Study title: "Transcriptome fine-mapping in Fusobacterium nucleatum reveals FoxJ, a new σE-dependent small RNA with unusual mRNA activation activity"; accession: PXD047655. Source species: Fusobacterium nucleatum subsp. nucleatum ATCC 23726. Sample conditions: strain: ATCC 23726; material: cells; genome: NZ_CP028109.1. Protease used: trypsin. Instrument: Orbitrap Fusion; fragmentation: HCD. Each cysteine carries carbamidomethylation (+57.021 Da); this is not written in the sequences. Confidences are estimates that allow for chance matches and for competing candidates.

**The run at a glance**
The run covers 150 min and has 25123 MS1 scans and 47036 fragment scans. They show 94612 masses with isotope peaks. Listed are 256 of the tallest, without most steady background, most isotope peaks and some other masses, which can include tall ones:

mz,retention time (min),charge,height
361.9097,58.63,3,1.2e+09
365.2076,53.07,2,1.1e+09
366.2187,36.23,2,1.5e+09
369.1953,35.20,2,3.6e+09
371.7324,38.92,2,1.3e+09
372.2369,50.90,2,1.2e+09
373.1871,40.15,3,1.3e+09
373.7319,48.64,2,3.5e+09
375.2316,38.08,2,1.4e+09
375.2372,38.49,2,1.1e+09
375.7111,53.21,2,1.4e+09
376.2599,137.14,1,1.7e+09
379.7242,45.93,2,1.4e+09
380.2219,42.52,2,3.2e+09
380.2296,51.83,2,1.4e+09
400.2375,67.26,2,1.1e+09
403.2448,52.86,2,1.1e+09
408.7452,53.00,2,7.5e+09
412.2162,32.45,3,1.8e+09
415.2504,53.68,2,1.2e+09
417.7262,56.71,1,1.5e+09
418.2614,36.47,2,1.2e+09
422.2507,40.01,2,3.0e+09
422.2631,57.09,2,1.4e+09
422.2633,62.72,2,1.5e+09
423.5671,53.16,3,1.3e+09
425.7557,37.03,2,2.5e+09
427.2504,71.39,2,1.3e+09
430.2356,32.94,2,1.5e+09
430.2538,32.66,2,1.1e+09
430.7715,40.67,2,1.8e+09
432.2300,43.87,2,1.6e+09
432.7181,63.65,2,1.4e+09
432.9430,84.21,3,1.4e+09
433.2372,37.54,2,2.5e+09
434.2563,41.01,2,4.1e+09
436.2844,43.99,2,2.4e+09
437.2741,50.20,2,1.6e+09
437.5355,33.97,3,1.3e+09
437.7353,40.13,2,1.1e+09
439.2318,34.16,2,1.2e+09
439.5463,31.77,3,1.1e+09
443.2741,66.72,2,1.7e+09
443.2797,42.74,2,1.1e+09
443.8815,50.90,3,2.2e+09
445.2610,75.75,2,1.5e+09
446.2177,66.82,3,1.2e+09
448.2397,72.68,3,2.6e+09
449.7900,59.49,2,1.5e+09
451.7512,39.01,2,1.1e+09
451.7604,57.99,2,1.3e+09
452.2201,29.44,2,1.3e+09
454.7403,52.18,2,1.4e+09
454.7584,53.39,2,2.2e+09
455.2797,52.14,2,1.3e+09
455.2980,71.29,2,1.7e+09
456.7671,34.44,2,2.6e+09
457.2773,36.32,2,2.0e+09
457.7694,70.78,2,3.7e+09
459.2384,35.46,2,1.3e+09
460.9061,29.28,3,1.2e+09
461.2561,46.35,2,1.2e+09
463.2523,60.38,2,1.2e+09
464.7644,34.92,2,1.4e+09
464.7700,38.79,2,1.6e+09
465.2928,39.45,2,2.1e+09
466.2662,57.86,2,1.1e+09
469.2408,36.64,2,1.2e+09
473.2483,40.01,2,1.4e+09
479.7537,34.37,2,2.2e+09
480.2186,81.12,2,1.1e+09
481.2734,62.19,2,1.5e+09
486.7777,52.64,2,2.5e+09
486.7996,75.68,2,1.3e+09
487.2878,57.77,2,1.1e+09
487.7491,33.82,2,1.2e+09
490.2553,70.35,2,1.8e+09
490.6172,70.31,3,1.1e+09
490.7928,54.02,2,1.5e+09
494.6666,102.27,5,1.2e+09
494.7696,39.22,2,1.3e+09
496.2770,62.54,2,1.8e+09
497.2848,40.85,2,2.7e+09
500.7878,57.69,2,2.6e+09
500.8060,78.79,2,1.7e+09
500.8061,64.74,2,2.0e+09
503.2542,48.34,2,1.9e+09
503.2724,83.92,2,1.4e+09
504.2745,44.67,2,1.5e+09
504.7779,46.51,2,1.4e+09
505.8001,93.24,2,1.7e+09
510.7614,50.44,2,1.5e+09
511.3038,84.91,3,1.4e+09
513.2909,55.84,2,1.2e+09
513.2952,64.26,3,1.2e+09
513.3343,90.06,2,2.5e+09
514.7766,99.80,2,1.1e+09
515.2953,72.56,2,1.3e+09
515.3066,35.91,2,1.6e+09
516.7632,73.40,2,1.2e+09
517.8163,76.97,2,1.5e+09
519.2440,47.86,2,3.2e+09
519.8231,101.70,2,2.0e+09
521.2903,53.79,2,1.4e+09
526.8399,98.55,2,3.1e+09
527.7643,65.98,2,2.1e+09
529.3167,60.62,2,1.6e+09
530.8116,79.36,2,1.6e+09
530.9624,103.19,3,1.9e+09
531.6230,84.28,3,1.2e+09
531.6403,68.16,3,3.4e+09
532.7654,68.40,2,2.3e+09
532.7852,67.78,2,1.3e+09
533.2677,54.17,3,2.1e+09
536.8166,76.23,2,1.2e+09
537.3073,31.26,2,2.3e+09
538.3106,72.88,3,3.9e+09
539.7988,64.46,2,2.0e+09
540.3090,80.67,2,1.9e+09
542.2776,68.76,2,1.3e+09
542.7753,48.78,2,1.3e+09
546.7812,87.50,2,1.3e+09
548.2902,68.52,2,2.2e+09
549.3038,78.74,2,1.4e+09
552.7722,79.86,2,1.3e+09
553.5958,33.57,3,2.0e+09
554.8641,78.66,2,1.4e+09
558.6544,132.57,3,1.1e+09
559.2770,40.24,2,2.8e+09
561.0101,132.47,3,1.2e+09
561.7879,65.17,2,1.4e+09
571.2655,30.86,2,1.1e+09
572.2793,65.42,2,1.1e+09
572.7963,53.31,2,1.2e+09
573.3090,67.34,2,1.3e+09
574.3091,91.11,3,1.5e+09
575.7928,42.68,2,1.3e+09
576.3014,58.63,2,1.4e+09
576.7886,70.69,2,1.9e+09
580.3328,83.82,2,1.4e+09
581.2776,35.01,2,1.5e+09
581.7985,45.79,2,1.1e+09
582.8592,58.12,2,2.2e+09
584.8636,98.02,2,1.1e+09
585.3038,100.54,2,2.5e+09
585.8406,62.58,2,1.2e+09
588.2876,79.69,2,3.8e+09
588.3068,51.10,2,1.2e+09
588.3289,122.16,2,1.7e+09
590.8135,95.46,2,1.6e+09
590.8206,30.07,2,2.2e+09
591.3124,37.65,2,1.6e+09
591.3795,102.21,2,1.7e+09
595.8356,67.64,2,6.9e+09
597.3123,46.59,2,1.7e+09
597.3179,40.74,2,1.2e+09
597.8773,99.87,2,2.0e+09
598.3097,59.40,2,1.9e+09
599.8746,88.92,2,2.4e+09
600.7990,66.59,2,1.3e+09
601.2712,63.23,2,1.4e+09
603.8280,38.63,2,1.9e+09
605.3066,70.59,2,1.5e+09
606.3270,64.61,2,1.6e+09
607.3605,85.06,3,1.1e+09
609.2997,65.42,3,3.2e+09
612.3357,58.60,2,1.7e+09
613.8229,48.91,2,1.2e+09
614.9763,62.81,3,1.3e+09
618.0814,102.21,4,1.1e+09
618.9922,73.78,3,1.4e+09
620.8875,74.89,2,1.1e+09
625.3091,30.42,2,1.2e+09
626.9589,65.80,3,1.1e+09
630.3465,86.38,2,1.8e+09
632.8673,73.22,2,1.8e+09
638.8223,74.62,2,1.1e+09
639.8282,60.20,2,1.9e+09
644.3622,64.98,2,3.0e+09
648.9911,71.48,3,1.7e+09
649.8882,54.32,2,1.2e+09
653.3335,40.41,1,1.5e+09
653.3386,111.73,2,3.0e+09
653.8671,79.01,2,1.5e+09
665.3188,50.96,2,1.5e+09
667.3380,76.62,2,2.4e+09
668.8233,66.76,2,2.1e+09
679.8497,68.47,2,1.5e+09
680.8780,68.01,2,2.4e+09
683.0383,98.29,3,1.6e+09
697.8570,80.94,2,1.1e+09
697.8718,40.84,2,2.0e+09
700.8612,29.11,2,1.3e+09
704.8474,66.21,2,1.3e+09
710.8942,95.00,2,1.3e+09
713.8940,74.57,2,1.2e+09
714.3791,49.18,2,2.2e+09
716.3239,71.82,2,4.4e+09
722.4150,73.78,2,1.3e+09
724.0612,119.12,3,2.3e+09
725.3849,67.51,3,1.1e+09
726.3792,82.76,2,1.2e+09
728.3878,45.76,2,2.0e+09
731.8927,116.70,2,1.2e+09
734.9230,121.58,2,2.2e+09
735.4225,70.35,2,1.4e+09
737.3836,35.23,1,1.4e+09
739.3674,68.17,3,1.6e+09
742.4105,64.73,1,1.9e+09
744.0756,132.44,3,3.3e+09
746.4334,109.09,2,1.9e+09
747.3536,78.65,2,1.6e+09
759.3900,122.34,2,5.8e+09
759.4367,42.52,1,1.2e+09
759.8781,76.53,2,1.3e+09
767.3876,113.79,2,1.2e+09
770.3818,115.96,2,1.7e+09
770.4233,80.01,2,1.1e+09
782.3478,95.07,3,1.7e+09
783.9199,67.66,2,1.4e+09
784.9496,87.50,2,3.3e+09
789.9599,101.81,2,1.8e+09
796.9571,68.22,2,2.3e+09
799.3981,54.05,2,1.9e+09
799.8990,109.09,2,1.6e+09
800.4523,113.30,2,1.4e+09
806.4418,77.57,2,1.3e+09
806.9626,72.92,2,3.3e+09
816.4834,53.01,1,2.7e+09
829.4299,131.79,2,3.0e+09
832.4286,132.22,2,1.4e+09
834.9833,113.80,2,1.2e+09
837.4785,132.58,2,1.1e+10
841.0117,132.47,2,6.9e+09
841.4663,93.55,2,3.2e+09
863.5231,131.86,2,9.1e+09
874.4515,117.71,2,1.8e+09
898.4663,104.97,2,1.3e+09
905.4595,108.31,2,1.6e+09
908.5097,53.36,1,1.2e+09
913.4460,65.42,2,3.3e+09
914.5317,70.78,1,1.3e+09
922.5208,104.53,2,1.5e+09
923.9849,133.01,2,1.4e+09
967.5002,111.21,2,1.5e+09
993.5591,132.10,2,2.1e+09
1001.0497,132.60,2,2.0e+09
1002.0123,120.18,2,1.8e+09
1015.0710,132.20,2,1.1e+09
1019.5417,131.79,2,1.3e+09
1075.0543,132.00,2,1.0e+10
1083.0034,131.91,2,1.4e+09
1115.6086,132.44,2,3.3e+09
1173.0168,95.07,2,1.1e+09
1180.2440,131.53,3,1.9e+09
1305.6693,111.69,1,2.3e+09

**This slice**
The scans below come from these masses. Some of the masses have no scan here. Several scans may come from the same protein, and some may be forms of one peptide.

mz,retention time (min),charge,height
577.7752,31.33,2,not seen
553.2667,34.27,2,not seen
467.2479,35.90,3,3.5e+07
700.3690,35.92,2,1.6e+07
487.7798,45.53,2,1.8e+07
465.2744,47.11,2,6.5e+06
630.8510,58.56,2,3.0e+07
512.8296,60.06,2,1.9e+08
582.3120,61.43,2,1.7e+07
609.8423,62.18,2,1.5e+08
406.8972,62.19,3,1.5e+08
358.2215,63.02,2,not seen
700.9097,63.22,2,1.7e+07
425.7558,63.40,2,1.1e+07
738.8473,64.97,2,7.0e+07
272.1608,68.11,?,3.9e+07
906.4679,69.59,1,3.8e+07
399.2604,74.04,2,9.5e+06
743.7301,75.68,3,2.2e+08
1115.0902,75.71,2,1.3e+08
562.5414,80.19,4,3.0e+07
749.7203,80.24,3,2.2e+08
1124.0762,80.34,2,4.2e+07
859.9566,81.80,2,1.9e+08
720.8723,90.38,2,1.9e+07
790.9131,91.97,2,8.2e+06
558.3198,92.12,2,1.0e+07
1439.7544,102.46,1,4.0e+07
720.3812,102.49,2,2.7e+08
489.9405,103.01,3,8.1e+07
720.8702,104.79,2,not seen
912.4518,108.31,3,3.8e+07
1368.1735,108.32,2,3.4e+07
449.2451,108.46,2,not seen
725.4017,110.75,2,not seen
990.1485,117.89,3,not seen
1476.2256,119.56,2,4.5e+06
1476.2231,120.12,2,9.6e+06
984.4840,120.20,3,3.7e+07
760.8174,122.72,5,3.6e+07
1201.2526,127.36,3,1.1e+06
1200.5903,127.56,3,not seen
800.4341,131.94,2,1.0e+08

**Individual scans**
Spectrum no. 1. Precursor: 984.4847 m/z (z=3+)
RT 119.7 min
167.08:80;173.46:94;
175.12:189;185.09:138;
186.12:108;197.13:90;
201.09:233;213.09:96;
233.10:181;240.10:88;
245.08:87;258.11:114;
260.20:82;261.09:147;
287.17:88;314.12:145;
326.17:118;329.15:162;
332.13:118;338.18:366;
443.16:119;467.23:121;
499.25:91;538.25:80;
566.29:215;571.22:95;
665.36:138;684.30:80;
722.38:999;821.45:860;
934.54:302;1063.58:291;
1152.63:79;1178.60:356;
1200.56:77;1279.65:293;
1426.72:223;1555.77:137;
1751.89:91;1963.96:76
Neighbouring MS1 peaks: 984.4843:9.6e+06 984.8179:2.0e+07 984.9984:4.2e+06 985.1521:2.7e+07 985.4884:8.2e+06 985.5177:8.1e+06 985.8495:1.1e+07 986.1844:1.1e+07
Annotation: 175.12 = y1 +R; 338.18 = y2 +Y; 467.23 = y3 +E; 566.29 = y4 +V; 665.36 = y5 +V; 722.38 = y6 +G; 821.45 = y7 +V; 934.54 = y8 +I; 1063.58 = y9 +E; 1178.60 = y10 +D; 1279.65 = y11 +T; 1426.72 = y12 +F; 1555.77 = y13 +E; 1751.89 = y15 +PV; 1963.96 = y17 +PD; 261.09 = b2 +EM; 332.13 = b3 +A; 1200.56 = b11; 314.12 = b3-H2O; 443.16 = b4-H2O; 571.22 = b5-H2O; 684.30 = b6-H2O; 233.10 = a2; 185.09 = int. PD-CO; 186.12 = int. GK; 197.13 = int. PV; 201.09 = int. AE; 213.09 = int. PD; 240.10 = int. EQ-H2O; 245.08 = int. DE; 258.11 = int. EQ; 287.17 = int. TGK; 326.17 = int. PVE; 329.15 = int. AEQ; 538.25 = int. PDPVE
Candidate: EMAEQLTGKPDPVEFTDEIVGVVEYR [99%]
From: Citrate lyase alpha chain (citF, D5RB15)

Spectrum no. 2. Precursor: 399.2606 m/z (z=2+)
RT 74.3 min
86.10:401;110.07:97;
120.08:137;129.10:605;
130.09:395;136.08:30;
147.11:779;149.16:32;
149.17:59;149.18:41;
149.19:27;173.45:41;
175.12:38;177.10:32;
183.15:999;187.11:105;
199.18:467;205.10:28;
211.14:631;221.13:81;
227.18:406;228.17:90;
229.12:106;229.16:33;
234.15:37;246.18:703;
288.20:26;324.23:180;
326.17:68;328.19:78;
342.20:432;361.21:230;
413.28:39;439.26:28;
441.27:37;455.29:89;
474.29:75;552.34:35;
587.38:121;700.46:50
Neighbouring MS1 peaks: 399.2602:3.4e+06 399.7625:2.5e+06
Annotation: 147.11 = y1 +K; 246.18 = y2 +V; 361.21 = y3 +D; 474.29 = y4 +I; 587.38 = y5 +L; 700.46 = y6 +L; 211.14 = b2 +PL; 324.23 = b3 +L; 552.34 = b5 +ID; 129.10 = y1-H2O; 130.09 = y1-NH3; 228.17 = y2-H2O; 229.16 = y2-NH3; 183.15 = a2; 199.18 = int. LL-CO; 227.18 = int. LL; 229.12 = int. ID; 328.19 = int. IDV; 342.20 = int. LID; 441.27 = int. LIDV; 455.29 = int. LLID; 86.10 = immonium L/I
Candidate: PLLIDVK [90%]

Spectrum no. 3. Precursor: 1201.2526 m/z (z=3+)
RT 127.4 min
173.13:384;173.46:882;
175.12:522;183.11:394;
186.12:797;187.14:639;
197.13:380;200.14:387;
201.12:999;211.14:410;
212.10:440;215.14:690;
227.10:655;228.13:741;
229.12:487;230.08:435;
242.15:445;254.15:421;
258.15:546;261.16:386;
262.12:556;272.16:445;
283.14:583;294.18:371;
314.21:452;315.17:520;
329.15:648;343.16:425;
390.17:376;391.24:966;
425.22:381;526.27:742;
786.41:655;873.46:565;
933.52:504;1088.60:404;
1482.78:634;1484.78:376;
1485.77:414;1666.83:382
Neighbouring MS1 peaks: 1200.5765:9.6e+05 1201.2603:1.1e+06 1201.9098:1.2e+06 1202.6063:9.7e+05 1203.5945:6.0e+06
Annotation: 425.22 = y3 +FMK; 526.27 = y4 +T; 786.41 = y6 +FI; 329.15 = b4; 186.12 = a3
Candidate: VGGDLSALIVNPNADEHIYSYGDGNEIFITFMK picked at isotope +2 [50%]
From: UbiD family decarboxylase (HMPREF0397_1769, D5REY4), if the peptide is right

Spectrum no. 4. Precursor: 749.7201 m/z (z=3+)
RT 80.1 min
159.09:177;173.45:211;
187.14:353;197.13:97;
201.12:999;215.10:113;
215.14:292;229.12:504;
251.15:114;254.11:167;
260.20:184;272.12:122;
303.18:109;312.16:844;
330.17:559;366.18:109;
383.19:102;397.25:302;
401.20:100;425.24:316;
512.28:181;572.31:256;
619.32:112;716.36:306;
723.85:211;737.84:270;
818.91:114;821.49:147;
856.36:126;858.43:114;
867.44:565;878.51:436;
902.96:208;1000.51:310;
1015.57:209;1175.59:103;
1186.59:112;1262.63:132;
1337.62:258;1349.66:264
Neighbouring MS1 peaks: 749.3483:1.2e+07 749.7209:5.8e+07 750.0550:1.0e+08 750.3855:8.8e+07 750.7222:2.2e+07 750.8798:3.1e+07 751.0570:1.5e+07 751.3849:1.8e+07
Annotation: 260.20 = y2 +IK; 397.25 = y3 +H; 512.28 = y4 +D; 821.49 = y7 +PVI; 878.51 = y8 +G; 1015.57 = y9 +H; 1175.59 = y10 +C; 1262.63 = y11 +S; 1349.66 = y12 +S; 818.91 = y15²⁺ +SSL; 867.44 = y16²⁺ +P; 902.96 = y17²⁺ +A; 229.12 = b2 +DL; 330.17 = b3 +T; 858.43 = y16-H2O²⁺; 312.16 = b3-H2O; 425.24 = b4-H2O; 201.12 = a2; 187.14 = int. LT-CO; 197.13 = int. PV; 215.14 = int. LT; 251.15 = int. HI; 254.11 = int. PSS-H2O; 272.12 = int. PSS; 366.18 = int. IDH
Candidate: DLTLAPSSLSSCHGPVIDHIK [99%]
From: Citrate lyase alpha chain (citF, D5RB15)
Probably mixed in: VDVWGNIGSPNDVK, 2+, precursor 750.38. Ions: 215.10 = b2; 572.31 = y5; 716.36 = y7; 1000.51 = y10; 1186.59 = y11

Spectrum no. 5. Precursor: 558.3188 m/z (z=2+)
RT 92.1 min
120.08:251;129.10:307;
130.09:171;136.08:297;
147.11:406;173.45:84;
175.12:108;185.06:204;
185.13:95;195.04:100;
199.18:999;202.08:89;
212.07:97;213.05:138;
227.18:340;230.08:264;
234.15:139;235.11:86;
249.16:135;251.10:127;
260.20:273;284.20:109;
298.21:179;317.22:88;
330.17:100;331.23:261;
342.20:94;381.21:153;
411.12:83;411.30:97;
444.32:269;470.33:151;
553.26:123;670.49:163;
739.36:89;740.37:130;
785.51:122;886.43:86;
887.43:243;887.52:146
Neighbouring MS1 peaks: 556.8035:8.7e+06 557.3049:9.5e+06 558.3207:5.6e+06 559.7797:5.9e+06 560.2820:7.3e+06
Annotation: 147.11 = y1 +K; 260.20 = y2 +L; 331.23 = y3 +A; 444.32 = y4 +L; 670.49 = y6 +II; 785.51 = y7 +D; 230.08 = b2 +DN; 129.10 = y1-H2O; 130.09 = y1-NH3; 212.07 = b2-H2O; 213.05 = b2-NH3; 202.08 = a2; 298.21 = int. ILA; 330.17 = int. TDI; 342.20 = int. DII; 411.30 = int. IILA
Candidate: DNTDIILALK [99%]
From: UbiD family decarboxylase (HMPREF0397_1769, D5REY4)
Probably mixed in: IIFSVGDFSK, 2+, precursor 556.80. Ions: 227.18 = b2; 234.15 = y2; 381.21 = y3; 553.26 = y5; 739.36 = y7; 886.43 = y8

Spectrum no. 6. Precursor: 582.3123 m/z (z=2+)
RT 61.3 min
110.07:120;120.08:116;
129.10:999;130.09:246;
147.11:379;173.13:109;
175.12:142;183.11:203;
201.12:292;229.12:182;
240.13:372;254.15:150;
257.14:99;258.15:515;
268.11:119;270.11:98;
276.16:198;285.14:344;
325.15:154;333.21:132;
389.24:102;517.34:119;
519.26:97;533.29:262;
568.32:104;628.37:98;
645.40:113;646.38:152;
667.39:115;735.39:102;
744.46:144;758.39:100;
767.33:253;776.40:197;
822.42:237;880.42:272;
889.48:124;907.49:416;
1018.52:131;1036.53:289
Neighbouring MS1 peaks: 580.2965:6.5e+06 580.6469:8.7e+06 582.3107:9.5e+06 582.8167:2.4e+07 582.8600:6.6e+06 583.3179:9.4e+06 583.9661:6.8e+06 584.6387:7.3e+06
Annotation: 147.11 = y1 +K; 333.21 = y3 +SV; 735.39 = y7; 822.42 = y8 +S; 229.12 = b2 +LD; 129.10 = y1-H2O; 130.09 = y1-NH3; 201.12 = a2
Candidate: LDISSSEVSVK [99%]
From: UbiD family decarboxylase (HMPREF0397_1769, D5REY4)
Probably mixed in: KEGGFLGSIEK, 2+, precursor 582.82. Ions: 258.15 = b2; 276.16 = y2; 389.24 = y3; 519.26 = b5; 533.29 = y5; 646.38 = y6; 776.40 = b8; 889.48 = b9; 907.49 = y9; 1018.52 = b10; 1036.53 = y10

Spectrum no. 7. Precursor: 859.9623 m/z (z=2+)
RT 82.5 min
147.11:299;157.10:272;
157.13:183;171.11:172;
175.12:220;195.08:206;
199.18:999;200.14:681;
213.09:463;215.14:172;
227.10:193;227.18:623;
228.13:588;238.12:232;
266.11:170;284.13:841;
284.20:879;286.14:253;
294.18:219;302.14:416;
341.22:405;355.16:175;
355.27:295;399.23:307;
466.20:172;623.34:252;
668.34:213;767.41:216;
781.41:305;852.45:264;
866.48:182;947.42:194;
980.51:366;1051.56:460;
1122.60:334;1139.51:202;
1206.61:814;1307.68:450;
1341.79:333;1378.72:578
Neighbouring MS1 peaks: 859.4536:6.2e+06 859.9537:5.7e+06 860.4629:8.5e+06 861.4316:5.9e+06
Annotation: 175.12 = y1 +R; 668.34 = y6; 767.41 = y7 +V; 866.48 = y8 +V; 1051.56 = y10 +GQ; 1122.60 = y11 +A; 1307.68 = y13 +GQ; 1378.72 = y14 +A; 228.13 = b2 +NL; 341.22 = b3 +I; 200.14 = a2
Candidate: NLIAGQAGQVVFGSTTR [99%]
From: UbiD family decarboxylase (HMPREF0397_1769, D5REY4)

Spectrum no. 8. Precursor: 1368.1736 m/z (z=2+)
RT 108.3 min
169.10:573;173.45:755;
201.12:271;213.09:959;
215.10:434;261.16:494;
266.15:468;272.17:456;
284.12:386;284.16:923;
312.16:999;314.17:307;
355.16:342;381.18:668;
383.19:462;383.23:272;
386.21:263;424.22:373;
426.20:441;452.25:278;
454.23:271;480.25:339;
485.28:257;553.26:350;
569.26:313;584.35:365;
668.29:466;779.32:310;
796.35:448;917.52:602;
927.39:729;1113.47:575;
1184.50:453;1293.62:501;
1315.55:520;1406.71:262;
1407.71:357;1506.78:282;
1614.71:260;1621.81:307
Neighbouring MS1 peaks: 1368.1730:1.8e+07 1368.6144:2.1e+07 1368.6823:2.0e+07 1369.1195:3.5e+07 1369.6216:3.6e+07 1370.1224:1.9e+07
Annotation: 272.17 = y2 +PR; 386.21 = y3 +N; 485.28 = y4 +V; 584.35 = y5 +V; 917.52 = y8 +YGI; 1293.62 = y11 +CTD; 1406.71 = y12 +I; 201.12 = b2 +VT; 284.16 = b3-H2O; 383.23 = b4-H2O; 284.12 = int. PGE; 355.16 = int. PGEA; 454.23 = int. PGEAV; 569.26 = int. PGEAVD; 1407.71 = y12+i
Candidate: VTTVCTPGEAVDVICTDYGIVVNPR [90%]
From: Citrate lyase alpha chain (citF, D5RB15)
Probably mixed in: VDVPAPDVNTNGQIMAWMQDEYNK, 2+, precursor 1368.13. Ions: 215.10 = b2; 261.16 = y2; 314.17 = b3; 424.22 = y3; 553.26 = y4; 668.29 = y5; 796.35 = y6; 927.39 = y7; 1113.47 = y8; 1184.50 = y9; 1315.55 = y10

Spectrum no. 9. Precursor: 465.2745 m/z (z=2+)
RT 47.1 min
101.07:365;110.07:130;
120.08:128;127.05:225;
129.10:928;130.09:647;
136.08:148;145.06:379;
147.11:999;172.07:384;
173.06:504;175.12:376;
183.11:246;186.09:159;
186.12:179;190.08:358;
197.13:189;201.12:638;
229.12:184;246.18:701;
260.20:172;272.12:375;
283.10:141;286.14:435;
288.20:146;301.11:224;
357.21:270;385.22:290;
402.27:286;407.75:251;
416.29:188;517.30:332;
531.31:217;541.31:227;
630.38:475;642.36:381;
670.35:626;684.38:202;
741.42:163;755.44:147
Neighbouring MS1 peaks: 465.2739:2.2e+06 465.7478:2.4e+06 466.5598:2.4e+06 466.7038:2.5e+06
Annotation: 147.11 = y1 +K; 246.18 = y2 +V; 402.27 = y4 +GV; 517.30 = y5 +D; 630.38 = y6 +L; 172.07 = b2 +NG; 129.10 = y1-H2O; 130.09 = y1-NH3; 272.12 = int. DGV; 286.14 = int. LDG; 357.21 = int. KLD
Candidate: NGKLDGVVK [85%]; alternatively RIDVGELK [10%]

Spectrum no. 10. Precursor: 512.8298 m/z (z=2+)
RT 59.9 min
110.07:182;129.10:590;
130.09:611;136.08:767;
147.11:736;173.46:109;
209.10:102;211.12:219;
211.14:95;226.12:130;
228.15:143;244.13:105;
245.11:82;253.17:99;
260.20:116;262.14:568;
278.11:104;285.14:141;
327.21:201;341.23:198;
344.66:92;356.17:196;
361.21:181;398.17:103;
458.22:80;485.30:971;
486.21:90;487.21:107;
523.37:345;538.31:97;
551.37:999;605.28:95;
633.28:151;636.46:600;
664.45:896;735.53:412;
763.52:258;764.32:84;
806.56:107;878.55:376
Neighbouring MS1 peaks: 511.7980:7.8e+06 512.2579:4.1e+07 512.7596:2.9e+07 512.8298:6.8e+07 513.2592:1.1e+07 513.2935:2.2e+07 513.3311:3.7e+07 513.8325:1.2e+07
Annotation: 147.11 = y1 +K; 262.14 = y2 +D; 361.21 = y3 +V; 228.15 = b2 +AR; 341.23 = b3 +I; 551.37 = b5 +PI; 664.45 = b6 +I; 763.52 = b7 +V; 878.55 = b8 +D; 129.10 = y1-H2O; 130.09 = y1-NH3; 244.13 = y2-H2O; 245.11 = y2-NH3; 211.12 = b2-NH3; 523.37 = a5; 636.46 = a6; 735.53 = a7; 211.14 = int. IP
Candidate: ARIPIIVDK [99%]
From: Citrate lyase alpha chain (citF, D5RB15)
Probably mixed in: GGYAHFMIK, 2+, precursor 512.26. Ions: 260.20 = y2; 278.11 = b3; 486.21 = b5; 538.31 = y4; 633.28 = b6; 764.32 = b7

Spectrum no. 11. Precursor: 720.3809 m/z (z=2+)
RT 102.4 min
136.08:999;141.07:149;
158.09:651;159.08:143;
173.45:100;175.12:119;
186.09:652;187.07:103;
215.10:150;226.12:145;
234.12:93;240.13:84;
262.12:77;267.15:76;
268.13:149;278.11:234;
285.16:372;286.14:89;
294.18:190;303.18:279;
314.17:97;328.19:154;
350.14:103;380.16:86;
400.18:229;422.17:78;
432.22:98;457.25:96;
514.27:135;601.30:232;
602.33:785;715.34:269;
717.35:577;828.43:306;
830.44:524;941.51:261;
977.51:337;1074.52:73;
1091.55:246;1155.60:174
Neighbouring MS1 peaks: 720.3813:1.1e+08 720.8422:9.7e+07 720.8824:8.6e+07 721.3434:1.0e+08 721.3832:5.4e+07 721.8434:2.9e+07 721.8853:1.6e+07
Annotation: 294.18 = y2 +FK; 457.25 = y3 +Y; 514.27 = y4 +G; 601.30 = y5 +S; 715.34 = y6 +N; 828.43 = y7 +I; 941.51 = y8 +I; 1155.60 = y10 +DV; 186.09 = b2 +NA; 285.16 = b3 +V; 400.18 = b4 +D; 267.15 = b3-H2O; 268.13 = b3-NH3; 158.09 = a2; 215.10 = int. VD; 286.14 = int. AVD; 314.17 = int. VDV; 328.19 = int. DVI; 422.17 = int. NSGY; 136.08 = immonium Y
Candidate: NAVDVIINSGYFK [99%]
From: Citrate lyase alpha chain (citF, D5RB15)
Probably mixed in: DAYNFLDGLEQR, 2+, precursor 720.84. Ions: 175.12 = y1; 187.07 = b2; 303.18 = y2; 350.14 = b3; 432.22 = y3; 602.33 = y5; 717.35 = y6; 830.44 = y7; 977.51 = y8; 1091.55 = y9

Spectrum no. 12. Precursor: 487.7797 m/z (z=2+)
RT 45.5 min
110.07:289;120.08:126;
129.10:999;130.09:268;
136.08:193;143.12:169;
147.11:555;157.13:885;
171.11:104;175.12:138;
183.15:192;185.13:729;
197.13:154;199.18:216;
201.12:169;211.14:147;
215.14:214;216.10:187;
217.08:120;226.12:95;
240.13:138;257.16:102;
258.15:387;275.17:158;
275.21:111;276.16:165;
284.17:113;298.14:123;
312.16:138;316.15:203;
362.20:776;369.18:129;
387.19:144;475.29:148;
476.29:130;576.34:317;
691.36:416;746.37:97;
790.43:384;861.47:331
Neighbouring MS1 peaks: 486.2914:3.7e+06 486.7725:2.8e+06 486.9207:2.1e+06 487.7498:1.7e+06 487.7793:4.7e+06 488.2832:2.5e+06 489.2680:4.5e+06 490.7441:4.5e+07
Annotation: 147.11 = y1 +K; 275.17 = y2 +Q; 362.20 = y3 +S; 475.29 = y4 +I; 576.34 = y5 +T; 691.36 = y6 +D; 790.43 = y7 +V; 861.47 = y8 +A; 185.13 = b2 +IA; 129.10 = y1-H2O; 130.09 = y1-NH3; 257.16 = y2-H2O; 258.15 = y2-NH3; 157.13 = a2; 143.12 = int. AV-CO; 171.11 = int. AV; 197.13 = int. TI-H2O; 201.12 = int. IS; 215.14 = int. TI; 216.10 = int. SQ; 217.08 = int. DT; 298.14 = int. VDT-H2O; 316.15 = int. VDT; 387.19 = int. AVDT
Candidate: IAVDTISQK [99%]
From: CbiG (HMPREF0397_0029, D5R9Z4)

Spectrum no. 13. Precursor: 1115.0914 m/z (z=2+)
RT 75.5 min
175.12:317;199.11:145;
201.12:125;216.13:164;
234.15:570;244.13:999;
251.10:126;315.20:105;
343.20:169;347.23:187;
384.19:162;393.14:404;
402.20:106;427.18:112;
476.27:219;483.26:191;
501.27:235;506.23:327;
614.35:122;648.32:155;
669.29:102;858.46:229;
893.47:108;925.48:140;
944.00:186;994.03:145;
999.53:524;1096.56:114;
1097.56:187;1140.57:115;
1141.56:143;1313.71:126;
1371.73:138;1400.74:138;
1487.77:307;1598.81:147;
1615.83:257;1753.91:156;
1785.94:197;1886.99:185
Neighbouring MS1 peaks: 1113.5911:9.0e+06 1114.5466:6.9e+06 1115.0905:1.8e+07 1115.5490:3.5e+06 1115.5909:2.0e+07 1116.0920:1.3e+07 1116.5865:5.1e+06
Annotation: 234.15 = y2 +SK; 347.23 = y3 +I; 476.27 = y4 +E; 648.32 = y6 +GD; 858.46 = y8 +PL; 1313.71 = y12; 1400.74 = y13 +S; 1487.77 = y14 +S; 1615.83 = y15 +Q; 1785.94 = y17 +GI; 893.47 = y17²⁺; 1886.99 = y18 +T; 944.00 = y18²⁺; 244.13 = b3 +SGV; 343.20 = b4 +V; 501.27 = b6 +TG; 614.35 = b7 +I; 1371.73 = b14; 1753.91 = b18; 1598.81 = y15-NH3; 483.26 = b6-H2O; 216.13 = a3; 315.20 = a4; 201.12 = int. VT
Candidate: SGVVTGIQSSGLREPLGDEISK [99%]
From: Citrate lyase alpha chain (citF, D5RB15)

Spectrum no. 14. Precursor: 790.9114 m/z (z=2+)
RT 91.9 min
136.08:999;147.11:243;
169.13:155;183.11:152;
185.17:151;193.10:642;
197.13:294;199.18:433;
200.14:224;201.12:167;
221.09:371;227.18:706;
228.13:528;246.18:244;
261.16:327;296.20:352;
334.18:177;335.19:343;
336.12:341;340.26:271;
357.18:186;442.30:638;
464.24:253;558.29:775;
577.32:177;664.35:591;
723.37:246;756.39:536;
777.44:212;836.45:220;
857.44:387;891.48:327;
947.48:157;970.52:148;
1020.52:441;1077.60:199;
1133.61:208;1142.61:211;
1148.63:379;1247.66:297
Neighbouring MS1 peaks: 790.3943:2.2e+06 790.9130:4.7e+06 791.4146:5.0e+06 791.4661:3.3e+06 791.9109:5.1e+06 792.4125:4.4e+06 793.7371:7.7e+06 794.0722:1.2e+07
Annotation: 147.11 = y1 +K; 335.19 = y3 +ST; 464.24 = y4 +E; 577.32 = y5 +L; 664.35 = y6 +S; 777.44 = y7 +I; 891.48 = y8 +N; 1020.52 = y9 +E; 1133.61 = y10 +L; 1247.66 = y11 +N; 221.09 = b2 +GY; 334.18 = b3 +I; 193.10 = a2; 183.11 = int. IS-H2O; 200.14 = int. IN-CO; 201.12 = int. IS; 228.13 = int. IN; 357.18 = int. NLE; 136.08 = immonium Y
Candidate: GYINLENISLESTK [99%]
From: UbiD family decarboxylase (HMPREF0397_1769, D5REY4)
Probably mixed in: LILVTAITPTPAGEGK, 2+, precursor 790.97. Ions: 227.18 = b2; 340.26 = b3; 558.29 = y6; 756.39 = y8; 857.44 = y9; 970.52 = y10; 1142.61 = y12

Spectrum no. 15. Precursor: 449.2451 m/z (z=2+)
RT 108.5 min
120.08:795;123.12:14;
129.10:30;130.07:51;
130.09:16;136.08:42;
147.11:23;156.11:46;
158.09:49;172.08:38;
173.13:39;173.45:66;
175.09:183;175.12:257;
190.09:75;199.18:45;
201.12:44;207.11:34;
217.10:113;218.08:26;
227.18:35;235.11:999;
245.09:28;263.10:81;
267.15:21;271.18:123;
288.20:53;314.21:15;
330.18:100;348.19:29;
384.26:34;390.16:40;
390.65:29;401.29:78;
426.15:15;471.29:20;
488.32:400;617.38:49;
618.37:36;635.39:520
Annotation: 175.12 = y1 +R; 288.20 = y2 +I; 401.29 = y3 +L; 488.32 = y4 +S; 635.39 = y5 +F; 263.10 = b2 +DF; 158.09 = y1-NH3; 271.18 = y2-NH3; 384.26 = y3-NH3; 471.29 = y4-NH3; 617.38 = y5-H2O; 618.37 = y5-NH3; 245.09 = b2-H2O; 235.11 = a2; 173.13 = int. SL-CO; 199.18 = int. LI-CO; 201.12 = int. SL; 227.18 = int. LI; 314.21 = int. SLI; 330.18 = int. FSL-H2O; 348.19 = int. FSL; 120.08 = immonium F
Candidate: DFFSLIR [70%]; alternatively DFFSLLR [25%]
From: UbiD family decarboxylase (HMPREF0397_1769, D5REY4)

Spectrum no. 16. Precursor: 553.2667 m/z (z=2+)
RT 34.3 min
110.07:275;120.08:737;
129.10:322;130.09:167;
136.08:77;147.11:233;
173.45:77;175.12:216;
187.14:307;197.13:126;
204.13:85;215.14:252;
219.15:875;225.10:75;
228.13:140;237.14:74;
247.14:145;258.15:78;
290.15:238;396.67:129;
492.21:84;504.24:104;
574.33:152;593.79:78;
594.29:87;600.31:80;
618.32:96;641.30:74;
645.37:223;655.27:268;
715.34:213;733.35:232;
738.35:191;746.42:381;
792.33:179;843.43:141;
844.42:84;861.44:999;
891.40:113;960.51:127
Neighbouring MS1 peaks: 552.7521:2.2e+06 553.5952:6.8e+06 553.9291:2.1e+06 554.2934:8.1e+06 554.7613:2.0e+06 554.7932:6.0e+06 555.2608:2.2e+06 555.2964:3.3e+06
Annotation: 175.12 = y1 +R; 290.15 = y2 +D; 492.21 = y4 +SD; 655.27 = y5 +Y; 792.33 = y6 +H; 396.67 = y6²⁺; 891.40 = y7 +V; 215.14 = b2 +TI; 197.13 = b2-H2O; 187.14 = a2; 110.07 = immonium H; 136.08 = immonium Y
Candidate: TIVHYSDDR [99%]
From: UbiD family decarboxylase (HMPREF0397_1769, D5REY4)

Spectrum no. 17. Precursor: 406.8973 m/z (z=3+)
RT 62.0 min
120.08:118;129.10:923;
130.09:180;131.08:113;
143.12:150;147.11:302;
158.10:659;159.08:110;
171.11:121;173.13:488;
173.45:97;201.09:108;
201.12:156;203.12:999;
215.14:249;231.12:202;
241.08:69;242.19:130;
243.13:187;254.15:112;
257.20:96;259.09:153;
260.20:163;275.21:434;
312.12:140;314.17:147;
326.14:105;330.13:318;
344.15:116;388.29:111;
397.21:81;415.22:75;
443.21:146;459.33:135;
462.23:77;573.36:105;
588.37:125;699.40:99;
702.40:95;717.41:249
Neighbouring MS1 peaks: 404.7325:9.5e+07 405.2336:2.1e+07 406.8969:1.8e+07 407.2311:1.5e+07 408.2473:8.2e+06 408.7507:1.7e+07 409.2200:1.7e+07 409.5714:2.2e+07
Annotation: 147.11 = y1 +K; 275.21 = y2 +K; 388.29 = y3 +I; 459.33 = y4 +A; 588.37 = y5 +E; 717.41 = y6 +E; 231.12 = b2 +MV; 129.10 = y1-H2O; 130.09 = y1-NH3; 257.20 = y2-H2O; 699.40 = y6-H2O; 203.12 = a2; 312.12 = int. EEA-H2O; 314.17 = int. EAI; 330.13 = int. EEA; 443.21 = int. IEEA
Candidate: MVASIEEAIKK [99%]
From: Citrate lyase alpha chain (citF, D5RB15)

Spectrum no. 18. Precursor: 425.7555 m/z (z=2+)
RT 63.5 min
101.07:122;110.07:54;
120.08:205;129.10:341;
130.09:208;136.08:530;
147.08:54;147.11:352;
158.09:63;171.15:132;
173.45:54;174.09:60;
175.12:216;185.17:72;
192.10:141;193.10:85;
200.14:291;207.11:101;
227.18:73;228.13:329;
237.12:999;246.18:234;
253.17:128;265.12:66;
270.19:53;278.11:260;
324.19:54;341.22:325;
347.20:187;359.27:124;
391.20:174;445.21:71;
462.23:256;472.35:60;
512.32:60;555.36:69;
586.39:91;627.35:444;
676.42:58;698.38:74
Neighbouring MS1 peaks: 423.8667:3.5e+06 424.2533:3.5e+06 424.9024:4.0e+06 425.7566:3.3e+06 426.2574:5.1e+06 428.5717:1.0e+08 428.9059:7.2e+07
Annotation: 147.11 = y1 +K; 246.18 = y2 +V; 359.27 = y3 +L; 472.35 = y4 +L; 586.39 = y5 +N; 265.12 = b2 +TY; 129.10 = y1-H2O; 130.09 = y1-NH3; 237.12 = a2; 341.22 = int. NLL; 391.20 = int. YNL; 136.08 = immonium Y
Candidate: TYNLLVK [85%]; alternatively TYNIIVK [15%]
From: UbiD family decarboxylase (HMPREF0397_1769, D5REY4)

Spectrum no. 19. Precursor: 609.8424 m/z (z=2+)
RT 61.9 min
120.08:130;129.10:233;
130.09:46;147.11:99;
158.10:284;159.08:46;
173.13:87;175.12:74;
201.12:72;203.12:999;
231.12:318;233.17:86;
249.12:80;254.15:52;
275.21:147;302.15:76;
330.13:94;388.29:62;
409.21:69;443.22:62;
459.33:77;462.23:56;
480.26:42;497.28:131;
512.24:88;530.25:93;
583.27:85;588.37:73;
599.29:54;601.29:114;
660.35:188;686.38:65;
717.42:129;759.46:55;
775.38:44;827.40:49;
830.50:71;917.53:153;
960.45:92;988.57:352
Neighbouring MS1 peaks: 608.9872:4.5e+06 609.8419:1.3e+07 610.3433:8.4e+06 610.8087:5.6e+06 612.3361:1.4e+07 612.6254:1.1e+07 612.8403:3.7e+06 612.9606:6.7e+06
The same neutral mass as scan 17, at another charge and at about the same time. The peaks in common include scan 17's b2, y1, y2, y3, y4, y5 and y6.
Annotation: 147.11 = y1 +K; 275.21 = y2 +K; 388.29 = y3 +I; 459.33 = y4 +A; 588.37 = y5 +E; 717.42 = y6 +E; 830.50 = y7 +I; 917.53 = y8 +S; 988.57 = y9 +A; 231.12 = b2 +MV; 302.15 = b3 +A; 129.10 = y1-H2O; 130.09 = y1-NH3; 203.12 = a2; 159.08 = int. AS; 173.13 = int. SI-CO; 201.12 = int. SI; 330.13 = int. EEA; 443.22 = int. IEEA
Candidate: MVASIEEAIKK [99%]
From: Citrate lyase alpha chain (citF, D5RB15)
Probably mixed in: LFNADYPPQR, 2+, precursor 610.81. Ions: 175.12 = y1; 497.28 = y4; 660.35 = y5; 775.38 = y6; 960.45 = y8

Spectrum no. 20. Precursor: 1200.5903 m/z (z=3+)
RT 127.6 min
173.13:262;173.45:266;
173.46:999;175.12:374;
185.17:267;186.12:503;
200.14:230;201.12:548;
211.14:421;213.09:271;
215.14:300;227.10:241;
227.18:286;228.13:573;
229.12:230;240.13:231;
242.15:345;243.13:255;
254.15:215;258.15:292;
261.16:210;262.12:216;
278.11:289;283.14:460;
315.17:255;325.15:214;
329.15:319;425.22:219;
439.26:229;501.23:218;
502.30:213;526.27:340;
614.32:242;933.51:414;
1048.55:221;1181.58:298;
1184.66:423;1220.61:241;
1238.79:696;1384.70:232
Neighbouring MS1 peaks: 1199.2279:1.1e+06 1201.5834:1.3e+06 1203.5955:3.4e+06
Annotation: 425.22 = y3 +FMK; 526.27 = y4 +T; 329.15 = b4; 1181.58 = y10-H2O; 186.12 = a3
Candidate: VGGDLSALIVNPNADEHIYSYGDGNEIFITFMK [60%]
From: UbiD family decarboxylase (HMPREF0397_1769, D5REY4), if the peptide is right

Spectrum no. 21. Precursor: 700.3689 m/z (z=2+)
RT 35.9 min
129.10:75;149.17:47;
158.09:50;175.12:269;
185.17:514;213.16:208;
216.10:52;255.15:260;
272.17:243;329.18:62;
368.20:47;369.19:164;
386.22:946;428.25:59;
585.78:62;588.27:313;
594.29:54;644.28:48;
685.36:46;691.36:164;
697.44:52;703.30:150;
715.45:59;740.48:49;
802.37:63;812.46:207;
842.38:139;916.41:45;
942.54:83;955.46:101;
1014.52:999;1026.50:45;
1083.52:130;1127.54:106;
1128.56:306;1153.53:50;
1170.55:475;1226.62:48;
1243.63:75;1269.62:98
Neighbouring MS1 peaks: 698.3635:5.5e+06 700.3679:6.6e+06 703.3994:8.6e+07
Annotation: 175.12 = y1 +R; 272.17 = y2 +P; 386.22 = y3 +N; 588.27 = y5 +SD; 703.30 = y6 +D; 594.29 = y11²⁺; 213.16 = b2 +IV; 428.25 = b5 +SGA; 697.44 = b7 +IR; 812.46 = b8 +D; 1014.52 = b10 +SD; 1128.56 = b11 +N; 158.09 = y1-NH3; 255.15 = y2-NH3; 368.20 = y3-H2O; 369.19 = y3-NH3; 842.38 = y7-NH3; 955.46 = y8-NH3; 1026.50 = y9-NH3; 1083.52 = y10-NH3; 1170.55 = y11-NH3; 585.78 = y11-NH3²⁺; 1269.62 = y12-NH3; 185.17 = a2; 691.36 = precursor-H2O²⁺; 216.10 = int. SGA; 329.18 = int. SGAI
Candidate: IVSGAIRDSDNPR [99%]
From: Citrate lyase alpha chain (citF, D5RB15)

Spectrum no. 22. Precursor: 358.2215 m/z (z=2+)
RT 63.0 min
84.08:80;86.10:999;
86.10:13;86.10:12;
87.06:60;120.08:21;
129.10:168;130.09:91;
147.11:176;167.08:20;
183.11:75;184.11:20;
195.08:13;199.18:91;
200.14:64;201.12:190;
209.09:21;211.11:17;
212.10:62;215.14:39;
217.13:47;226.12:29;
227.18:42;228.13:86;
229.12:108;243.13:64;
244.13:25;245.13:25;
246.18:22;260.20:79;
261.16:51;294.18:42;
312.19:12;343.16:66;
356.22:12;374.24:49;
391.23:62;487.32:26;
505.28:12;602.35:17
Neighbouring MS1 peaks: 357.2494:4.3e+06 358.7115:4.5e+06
Annotation: 147.11 = y1 +K; 260.20 = y2 +L; 487.32 = y5 +VGA; 602.35 = y6 +D; 229.12 = b2 +ID; 129.10 = y1-H2O; 130.09 = y1-NH3; 211.11 = b2-H2O; 201.12 = a2; 228.13 = int. VGA; 343.16 = int. DVGA; 84.08 = immonium K-NH3; 86.10 = immonium L/I
Candidate: IDVGALK [95%]
From: a variant or close relative of UbiD family decarboxylase (HMPREF0397_1769, D5REY4)

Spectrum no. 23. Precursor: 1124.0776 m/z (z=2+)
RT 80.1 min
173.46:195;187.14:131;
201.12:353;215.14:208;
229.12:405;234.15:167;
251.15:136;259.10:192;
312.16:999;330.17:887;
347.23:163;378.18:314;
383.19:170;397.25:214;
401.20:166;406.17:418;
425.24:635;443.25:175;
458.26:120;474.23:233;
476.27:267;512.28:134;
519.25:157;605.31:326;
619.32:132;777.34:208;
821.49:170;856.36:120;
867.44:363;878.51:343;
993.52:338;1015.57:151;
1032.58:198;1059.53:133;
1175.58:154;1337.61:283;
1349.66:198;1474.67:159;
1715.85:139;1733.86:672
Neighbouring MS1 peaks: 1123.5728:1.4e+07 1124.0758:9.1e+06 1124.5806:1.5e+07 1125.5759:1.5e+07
The same neutral mass as scan 4, in a different charge state and at about the same time. The peaks in common include that scan's b3, y3, y4, y7, y8, y9, y12 and y16²⁺.
Annotation: 397.25 = y3 +HIK; 512.28 = y4 +D; 821.49 = y7 +PVI; 878.51 = y8 +G; 1015.57 = y9 +H; 1349.66 = y12 +SSC; 1733.86 = y16; 867.44 = y16²⁺; 229.12 = b2 +DL; 330.17 = b3 +T; 443.25 = b4 +L; 1715.85 = y16-H2O; 312.16 = b3-H2O; 425.24 = b4-H2O; 201.12 = a2; 187.14 = int. LT-CO; 215.14 = int. LT; 251.15 = int. HI
Candidate: DLTLAPSSLSSCHGPVIDHIK [99%]
From: Citrate lyase alpha chain (citF, D5RB15)

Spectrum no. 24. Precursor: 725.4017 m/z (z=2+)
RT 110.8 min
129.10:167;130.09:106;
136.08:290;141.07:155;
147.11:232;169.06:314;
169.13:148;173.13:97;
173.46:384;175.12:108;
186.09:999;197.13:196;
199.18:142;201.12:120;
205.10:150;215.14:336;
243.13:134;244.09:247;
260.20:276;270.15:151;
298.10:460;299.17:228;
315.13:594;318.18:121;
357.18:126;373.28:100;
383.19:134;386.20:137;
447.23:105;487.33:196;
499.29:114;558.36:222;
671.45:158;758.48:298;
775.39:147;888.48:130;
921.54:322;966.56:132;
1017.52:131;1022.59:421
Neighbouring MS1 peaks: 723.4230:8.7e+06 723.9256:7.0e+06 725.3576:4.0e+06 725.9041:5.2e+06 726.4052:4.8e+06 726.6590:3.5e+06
Annotation: 147.11 = y1 +K; 260.20 = y2 +L; 373.28 = y3 +I; 487.33 = y4 +N; 558.36 = y5 +A; 671.45 = y6 +L; 758.48 = y7 +S; 921.54 = y8 +Y; 1022.59 = y9 +T; 186.09 = b2 +AN; 315.13 = b3 +E; 129.10 = y1-H2O; 130.09 = y1-NH3; 169.06 = b2-NH3; 298.10 = b3-NH3; 173.13 = int. SL-CO; 197.13 = int. LT-H2O; 201.12 = int. SL; 215.14 = int. LT; 243.13 = int. EL; 244.09 = int. NE; 299.17 = int. LAN; 357.18 = int. NEL; 386.20 = int. SLAN; 136.08 = immonium Y
Candidate: ANELTYSLANILK [99%]
From: CbiG (HMPREF0397_0029, D5R9Z4)

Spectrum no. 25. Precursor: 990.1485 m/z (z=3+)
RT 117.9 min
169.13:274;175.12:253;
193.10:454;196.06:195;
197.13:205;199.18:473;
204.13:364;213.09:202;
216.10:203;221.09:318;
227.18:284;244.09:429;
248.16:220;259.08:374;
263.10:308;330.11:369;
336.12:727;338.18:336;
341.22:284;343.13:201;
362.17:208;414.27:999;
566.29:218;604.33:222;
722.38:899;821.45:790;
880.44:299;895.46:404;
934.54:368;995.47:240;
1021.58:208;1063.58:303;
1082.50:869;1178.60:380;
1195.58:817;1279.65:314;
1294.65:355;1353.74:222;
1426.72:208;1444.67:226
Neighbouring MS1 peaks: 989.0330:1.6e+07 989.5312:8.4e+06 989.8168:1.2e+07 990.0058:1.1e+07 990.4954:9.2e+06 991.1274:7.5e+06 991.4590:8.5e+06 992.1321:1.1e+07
Annotation: 175.12 = y1 +R; 338.18 = y2 +Y; 566.29 = y4 +VE; 722.38 = y6 +GV; 821.45 = y7 +V; 934.54 = y8 +I; 1063.58 = y9 +E; 1178.60 = y10 +D; 1279.65 = y11 +T; 1426.72 = y12 +F; 213.09 = b2-CH4SO; 259.08 = b2-H2O; 330.11 = b3-H2O
Candidate: EM(+15.99)AEQLTGKPDPVEFTDEIVGVVEYR picked at isotope +1 [90%]
From: Citrate lyase alpha chain (citF, D5RB15)

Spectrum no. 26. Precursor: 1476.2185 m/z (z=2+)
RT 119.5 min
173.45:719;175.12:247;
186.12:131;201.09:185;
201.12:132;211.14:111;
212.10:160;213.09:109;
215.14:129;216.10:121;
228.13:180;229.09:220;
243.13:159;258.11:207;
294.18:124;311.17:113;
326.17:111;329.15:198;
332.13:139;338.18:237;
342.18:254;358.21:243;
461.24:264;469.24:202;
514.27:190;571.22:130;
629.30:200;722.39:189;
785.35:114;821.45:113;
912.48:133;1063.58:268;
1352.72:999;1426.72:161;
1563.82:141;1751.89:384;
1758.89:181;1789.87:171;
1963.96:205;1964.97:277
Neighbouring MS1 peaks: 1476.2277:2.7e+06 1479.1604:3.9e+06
Same neutral mass as scan 1, in a different charge state and at about the same time. Shared peaks include scan 1's y1, y2, y6, y7, y9, y12, y15 and y17.
Annotation: 175.12 = y1 +R; 338.18 = y2 +Y; 722.39 = y6; 821.45 = y7 +V; 1063.58 = y9 +EI; 1426.72 = y12 +FTD; 1751.89 = y15 +PVE; 1963.96 = y17 +PD; 332.13 = b3 +EMA; 571.22 = b5-H2O; 785.35 = b7-H2O; 326.17 = int. PVE; 329.15 = int. AEQ; 1964.97 = y17+i
Candidate: EMAEQLTGKPDPVEFTDEIVGVVEYR [90%]
From: Citrate lyase alpha chain (citF, D5RB15)

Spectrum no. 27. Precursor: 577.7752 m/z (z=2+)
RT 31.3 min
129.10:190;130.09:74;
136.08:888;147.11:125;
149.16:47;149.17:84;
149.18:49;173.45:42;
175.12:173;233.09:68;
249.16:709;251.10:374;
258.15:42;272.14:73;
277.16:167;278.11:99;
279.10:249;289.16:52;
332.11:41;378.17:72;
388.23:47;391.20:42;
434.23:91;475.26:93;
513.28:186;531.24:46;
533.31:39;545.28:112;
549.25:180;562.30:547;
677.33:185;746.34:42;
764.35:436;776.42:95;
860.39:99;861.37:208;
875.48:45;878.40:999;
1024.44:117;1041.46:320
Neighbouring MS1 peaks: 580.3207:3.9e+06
Annotation: 175.12 = y1 +R; 289.16 = y2 +N; 388.23 = y3 +V; 475.26 = y4 +S; 562.30 = y5 +S; 677.33 = y6 +D; 764.35 = y7 +S; 878.40 = y8 +N; 1041.46 = y9 +Y; 277.16 = b2 +IY; 391.20 = b3 +N; 272.14 = y2-NH3; 746.34 = y7-H2O; 860.39 = y8-H2O; 861.37 = y8-NH3; 1024.44 = y9-NH3; 249.16 = a2; 278.11 = int. YN; 136.08 = immonium Y
Candidate: IYNSDSSVNR [99%]
From: UbiD family decarboxylase (HMPREF0397_1769, D5REY4)

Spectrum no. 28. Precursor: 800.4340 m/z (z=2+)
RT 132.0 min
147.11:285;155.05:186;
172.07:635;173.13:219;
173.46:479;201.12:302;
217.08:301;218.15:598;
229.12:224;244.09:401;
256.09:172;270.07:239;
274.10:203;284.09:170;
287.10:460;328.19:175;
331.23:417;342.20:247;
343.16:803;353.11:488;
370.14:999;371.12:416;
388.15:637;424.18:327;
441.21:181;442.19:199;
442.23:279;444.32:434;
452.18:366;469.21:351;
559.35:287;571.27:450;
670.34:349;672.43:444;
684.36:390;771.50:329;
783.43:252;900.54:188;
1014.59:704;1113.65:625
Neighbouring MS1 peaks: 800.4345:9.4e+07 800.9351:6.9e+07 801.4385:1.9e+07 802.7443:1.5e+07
Annotation: 147.11 = y1 +K; 218.15 = y2 +A; 331.23 = y3 +I; 444.32 = y4 +I; 559.35 = y5 +D; 672.43 = y6 +L; 771.50 = y7 +V; 900.54 = y8 +E; 1014.59 = y9 +N; 1113.65 = y10 +V; 172.07 = b2 +NG; 287.10 = b3 +D; 388.15 = b4 +T; 201.12 = y2-NH3; 155.05 = b2-NH3; 270.07 = b3-NH3; 370.14 = b4-H2O; 371.12 = b4-NH3; 469.21 = b5-H2O; 217.08 = int. DT; 229.12 = int. EV; 244.09 = int. NE; 256.09 = int. GDT-H2O; 274.10 = int. GDT; 328.19 = int. VLD; 342.20 = int. EVL; 343.16 = int. VNE; 442.23 = int. VVNE
Candidate: NGDTVVNEVLDIIAK [99%]
From: Citrate lyase alpha chain (citF, D5RB15)

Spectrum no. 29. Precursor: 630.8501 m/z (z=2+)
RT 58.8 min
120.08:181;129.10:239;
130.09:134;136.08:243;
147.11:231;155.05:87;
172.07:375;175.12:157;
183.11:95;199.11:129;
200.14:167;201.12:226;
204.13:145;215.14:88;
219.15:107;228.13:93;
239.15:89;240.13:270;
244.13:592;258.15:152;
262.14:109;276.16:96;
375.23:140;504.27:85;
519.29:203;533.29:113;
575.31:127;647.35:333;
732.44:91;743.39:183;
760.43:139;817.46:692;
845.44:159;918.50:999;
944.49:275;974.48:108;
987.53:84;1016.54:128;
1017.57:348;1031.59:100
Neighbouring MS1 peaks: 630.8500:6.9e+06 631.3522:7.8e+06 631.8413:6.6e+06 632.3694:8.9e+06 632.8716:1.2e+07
Compared with scan 13, the neutral mass is about 968.48 Da lighter. Shared peaks include scan 13's b3. Shifted by that mass: that scan's y14 to 519.29 (y5 here), y15 to 647.35 (y6 here), y17 to 817.46 (y8 here), y18 to 918.50 (y9 here).
Annotation: 175.12 = y1 +R; 519.29 = y5; 647.35 = y6 +Q; 760.43 = y7 +I; 817.46 = y8 +G; 918.50 = y9 +T; 1017.57 = y10 +V; 244.13 = b3 +SGV; 183.11 = int. VT-H2O; 201.12 = int. VT; 240.13 = int. VTG-H2O; 258.15 = int. VTG
Candidate: SGVVTGIQSSGLR [99%]
From: Citrate lyase alpha chain (citF, D5RB15)

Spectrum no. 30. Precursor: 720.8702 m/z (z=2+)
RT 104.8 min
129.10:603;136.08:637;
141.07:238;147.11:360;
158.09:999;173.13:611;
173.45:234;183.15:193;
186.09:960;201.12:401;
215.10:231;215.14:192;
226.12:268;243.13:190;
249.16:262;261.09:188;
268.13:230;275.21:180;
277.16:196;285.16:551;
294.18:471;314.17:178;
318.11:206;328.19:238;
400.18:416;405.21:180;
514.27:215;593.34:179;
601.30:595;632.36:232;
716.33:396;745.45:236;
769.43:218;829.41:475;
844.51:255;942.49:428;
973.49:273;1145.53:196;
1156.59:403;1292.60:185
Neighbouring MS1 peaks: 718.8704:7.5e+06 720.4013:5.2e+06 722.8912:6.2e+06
Compared with scan 11, this peptide measures about 0.98 Da heavier. Shared peaks include that scan's b2, b3, b4, y2, y4 and y5. Shifted by that mass: scan 11's y6 to 716.33, y7 to 829.41, y8 to 942.49, y10 to 1156.59.
Annotation: 147.11 = y1 +K; 294.18 = y2 +F; 514.27 = y4 +GY; 601.30 = y5 +S; 716.33 = y6 +N(+0.98); 829.41 = y7 +I; 942.49 = y8 +I; 1156.59 = y10 +DV; 186.09 = b2 +NA; 285.16 = b3 +V; 400.18 = b4 +D; 129.10 = y1-H2O; 277.16 = y2-NH3; 268.13 = b3-NH3; 158.09 = a2; 215.10 = int. VD; 314.17 = int. VDV; 328.19 = int. DVI; 136.08 = immonium Y
Candidate: NAVDVIIN(+0.98)SGYFK [99%]
From: Citrate lyase alpha chain (citF, D5RB15)

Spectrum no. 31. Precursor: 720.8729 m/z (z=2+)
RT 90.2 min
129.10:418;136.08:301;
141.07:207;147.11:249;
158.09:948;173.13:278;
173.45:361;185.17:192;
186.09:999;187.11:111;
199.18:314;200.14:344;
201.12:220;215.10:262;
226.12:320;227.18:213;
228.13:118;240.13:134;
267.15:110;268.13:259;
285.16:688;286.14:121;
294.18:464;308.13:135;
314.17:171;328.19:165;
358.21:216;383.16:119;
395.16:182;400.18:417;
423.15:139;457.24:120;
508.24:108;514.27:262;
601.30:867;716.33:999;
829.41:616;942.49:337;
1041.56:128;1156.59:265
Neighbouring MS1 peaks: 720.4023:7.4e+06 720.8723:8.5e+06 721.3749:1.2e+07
Same precursor as scan 30, but 15 min earlier. The peaks in common include scan 30's y1, y2, y4, y5, y6, y7, y8 and y10.
Annotation: 147.11 = y1 +K; 294.18 = y2 +F; 457.24 = y3 +Y; 514.27 = y4 +G; 601.30 = y5 +S; 716.33 = y6 +N(+0.98); 829.41 = y7 +I; 942.49 = y8 +I; 1041.56 = y9 +V; 1156.59 = y10 +D; 186.09 = b2 +NA; 285.16 = b3 +V; 400.18 = b4 +D; 129.10 = y1-H2O; 267.15 = b3-H2O; 268.13 = b3-NH3; 383.16 = b4-NH3; 158.09 = a2; 187.11 = int. VD-CO; 199.18 = int. II-CO; 215.10 = int. VD; 227.18 = int. II; 286.14 = int. AVD; 308.13 = int. SGY; 314.17 = int. VDV; 328.19 = int. DVI; 423.15 = int. N(+0.98)SGY; 136.08 = immonium Y
Candidate: NAVDVIIN(+0.98)SGYFK [99%]
From: Citrate lyase alpha chain (citF, D5RB15)

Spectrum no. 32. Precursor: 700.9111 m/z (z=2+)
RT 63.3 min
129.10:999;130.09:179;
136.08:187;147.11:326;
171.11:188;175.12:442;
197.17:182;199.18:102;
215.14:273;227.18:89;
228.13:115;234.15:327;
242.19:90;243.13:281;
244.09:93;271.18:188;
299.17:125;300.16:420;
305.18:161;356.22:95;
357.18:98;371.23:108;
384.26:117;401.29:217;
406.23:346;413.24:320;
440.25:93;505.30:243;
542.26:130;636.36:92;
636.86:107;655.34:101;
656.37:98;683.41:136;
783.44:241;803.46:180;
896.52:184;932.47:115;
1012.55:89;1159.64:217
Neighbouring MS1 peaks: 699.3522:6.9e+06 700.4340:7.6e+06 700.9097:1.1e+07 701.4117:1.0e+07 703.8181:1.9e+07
Annotation: 147.11 = y1 +K; 234.15 = y2 +S; 305.18 = y3 +A; 406.23 = y4 +T; 505.30 = y5 +V; 803.46 = y8 +NAI; 1159.64 = y11 +ENI; 636.86 = y12²⁺ +I; 242.19 = b2 +KI; 371.23 = b3 +E; 783.44 = b7; 896.52 = b8 +I; 129.10 = y1-H2O; 130.09 = y1-NH3; 440.25 = b8-NH3²⁺; 299.17 = int. INA; 357.18 = int. IEN
Candidate: KIENINAIVTASK [99%]
From: UbiD family decarboxylase (HMPREF0397_1769, D5REY4)

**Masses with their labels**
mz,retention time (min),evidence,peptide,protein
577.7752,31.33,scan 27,IYNSDSSVNR,UbiD family decarboxylase (D5REY4)
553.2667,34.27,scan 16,TIVHYSDDR,UbiD family decarboxylase (D5REY4)
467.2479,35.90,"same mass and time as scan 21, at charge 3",IVSGAIRDSDNPR,citF
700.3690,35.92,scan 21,IVSGAIRDSDNPR,citF
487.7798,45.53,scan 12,IAVDTISQK,CbiG (D5R9Z4)
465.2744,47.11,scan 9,NGKLDGVVK,-
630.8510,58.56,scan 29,SGVVTGIQSSGLR,citF
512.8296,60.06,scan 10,ARIPIIVDK,citF
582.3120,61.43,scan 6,LDISSSEVSVK,UbiD family decarboxylase (D5REY4)
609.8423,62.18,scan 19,MVASIEEAIKK,citF
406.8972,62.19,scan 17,MVASIEEAIKK,citF
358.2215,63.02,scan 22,IDVGALK,a variant or close relative of UbiD family decarboxylase (D5REY4)
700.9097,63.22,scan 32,KIENINAIVTASK,UbiD family decarboxylase (D5REY4)
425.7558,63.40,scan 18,TYNLLVK,UbiD family decarboxylase (D5REY4)
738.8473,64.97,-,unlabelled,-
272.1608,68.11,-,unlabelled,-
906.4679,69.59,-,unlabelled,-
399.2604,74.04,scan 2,PLLIDVK,-
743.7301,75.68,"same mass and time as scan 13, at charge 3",SGVVTGIQSSGLREPLGDEISK,citF
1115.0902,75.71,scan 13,SGVVTGIQSSGLREPLGDEISK,citF
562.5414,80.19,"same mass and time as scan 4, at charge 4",DLTLAPSSLSSCHGPVIDHIK,citF
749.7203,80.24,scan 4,DLTLAPSSLSSCHGPVIDHIK,citF
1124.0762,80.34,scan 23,DLTLAPSSLSSCHGPVIDHIK,citF
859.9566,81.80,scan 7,NLIAGQAGQVVFGSTTR,UbiD family decarboxylase (D5REY4)
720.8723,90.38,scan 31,NAVDVIIN(+0.98)SGYFK,citF
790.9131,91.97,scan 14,GYINLENISLESTK,UbiD family decarboxylase (D5REY4)
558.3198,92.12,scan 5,DNTDIILALK,UbiD family decarboxylase (D5REY4)
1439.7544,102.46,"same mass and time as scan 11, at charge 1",NAVDVIINSGYFK,citF
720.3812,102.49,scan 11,NAVDVIINSGYFK,citF
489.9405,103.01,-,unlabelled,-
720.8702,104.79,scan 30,NAVDVIIN(+0.98)SGYFK,citF
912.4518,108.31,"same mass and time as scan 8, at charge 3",VTTVCTPGEAVDVICTDYGIVVNPR,citF
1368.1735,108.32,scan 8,VTTVCTPGEAVDVICTDYGIVVNPR,citF
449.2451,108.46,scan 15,DFFSLIR (I or L uncertain),UbiD family decarboxylase (D5REY4)
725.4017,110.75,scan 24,ANELTYSLANILK,CbiG (D5R9Z4)
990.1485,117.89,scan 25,EM(+15.99)AEQLTGKPDPVEFTDEIVGVVEYR picked at isotope +1,citF
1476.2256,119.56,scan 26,EMAEQLTGKPDPVEFTDEIVGVVEYR,citF
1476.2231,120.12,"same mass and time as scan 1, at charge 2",EMAEQLTGKPDPVEFTDEIVGVVEYR,citF
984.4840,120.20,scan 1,EMAEQLTGKPDPVEFTDEIVGVVEYR,citF
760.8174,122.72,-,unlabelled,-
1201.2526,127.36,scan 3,VGGDLSALIVNPNADEHIYSYGDGNEIFITFMK picked at isotope +2 (uncertain),"UbiD family decarboxylase (D5REY4), if the peptide is right"
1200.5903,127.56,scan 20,VGGDLSALIVNPNADEHIYSYGDGNEIFITFMK (uncertain),"UbiD family decarboxylase (D5REY4), if the peptide is right"
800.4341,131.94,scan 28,NGDTVVNEVLDIIAK,citF

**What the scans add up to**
- Scans 1, 4, 8, 10, 11, 13, 17, 19, 21, 23, 25, 26, 28, 29, 30 and 31: 10 peptides of Citrate lyase alpha chain (citF, D5RB15). These scans cover residues 52-62, 79-93, 98-140, 244-256, 263-275, 422-455 and 478-503 of its 516 residues.
- Scans 5, 6, 7, 14, 15, 16, 18, 22, 27 and 32: 10 peptides of UbiD family decarboxylase (HMPREF0397_1769, D5REY4) or of its close relatives. Scans 3 and 20 may belong here too.
- Scans 12 and 24: 2 peptides of CbiG (HMPREF0397_0029, D5R9Z4). These scans cover residues 112-124 and 139-147 of its 337 residues.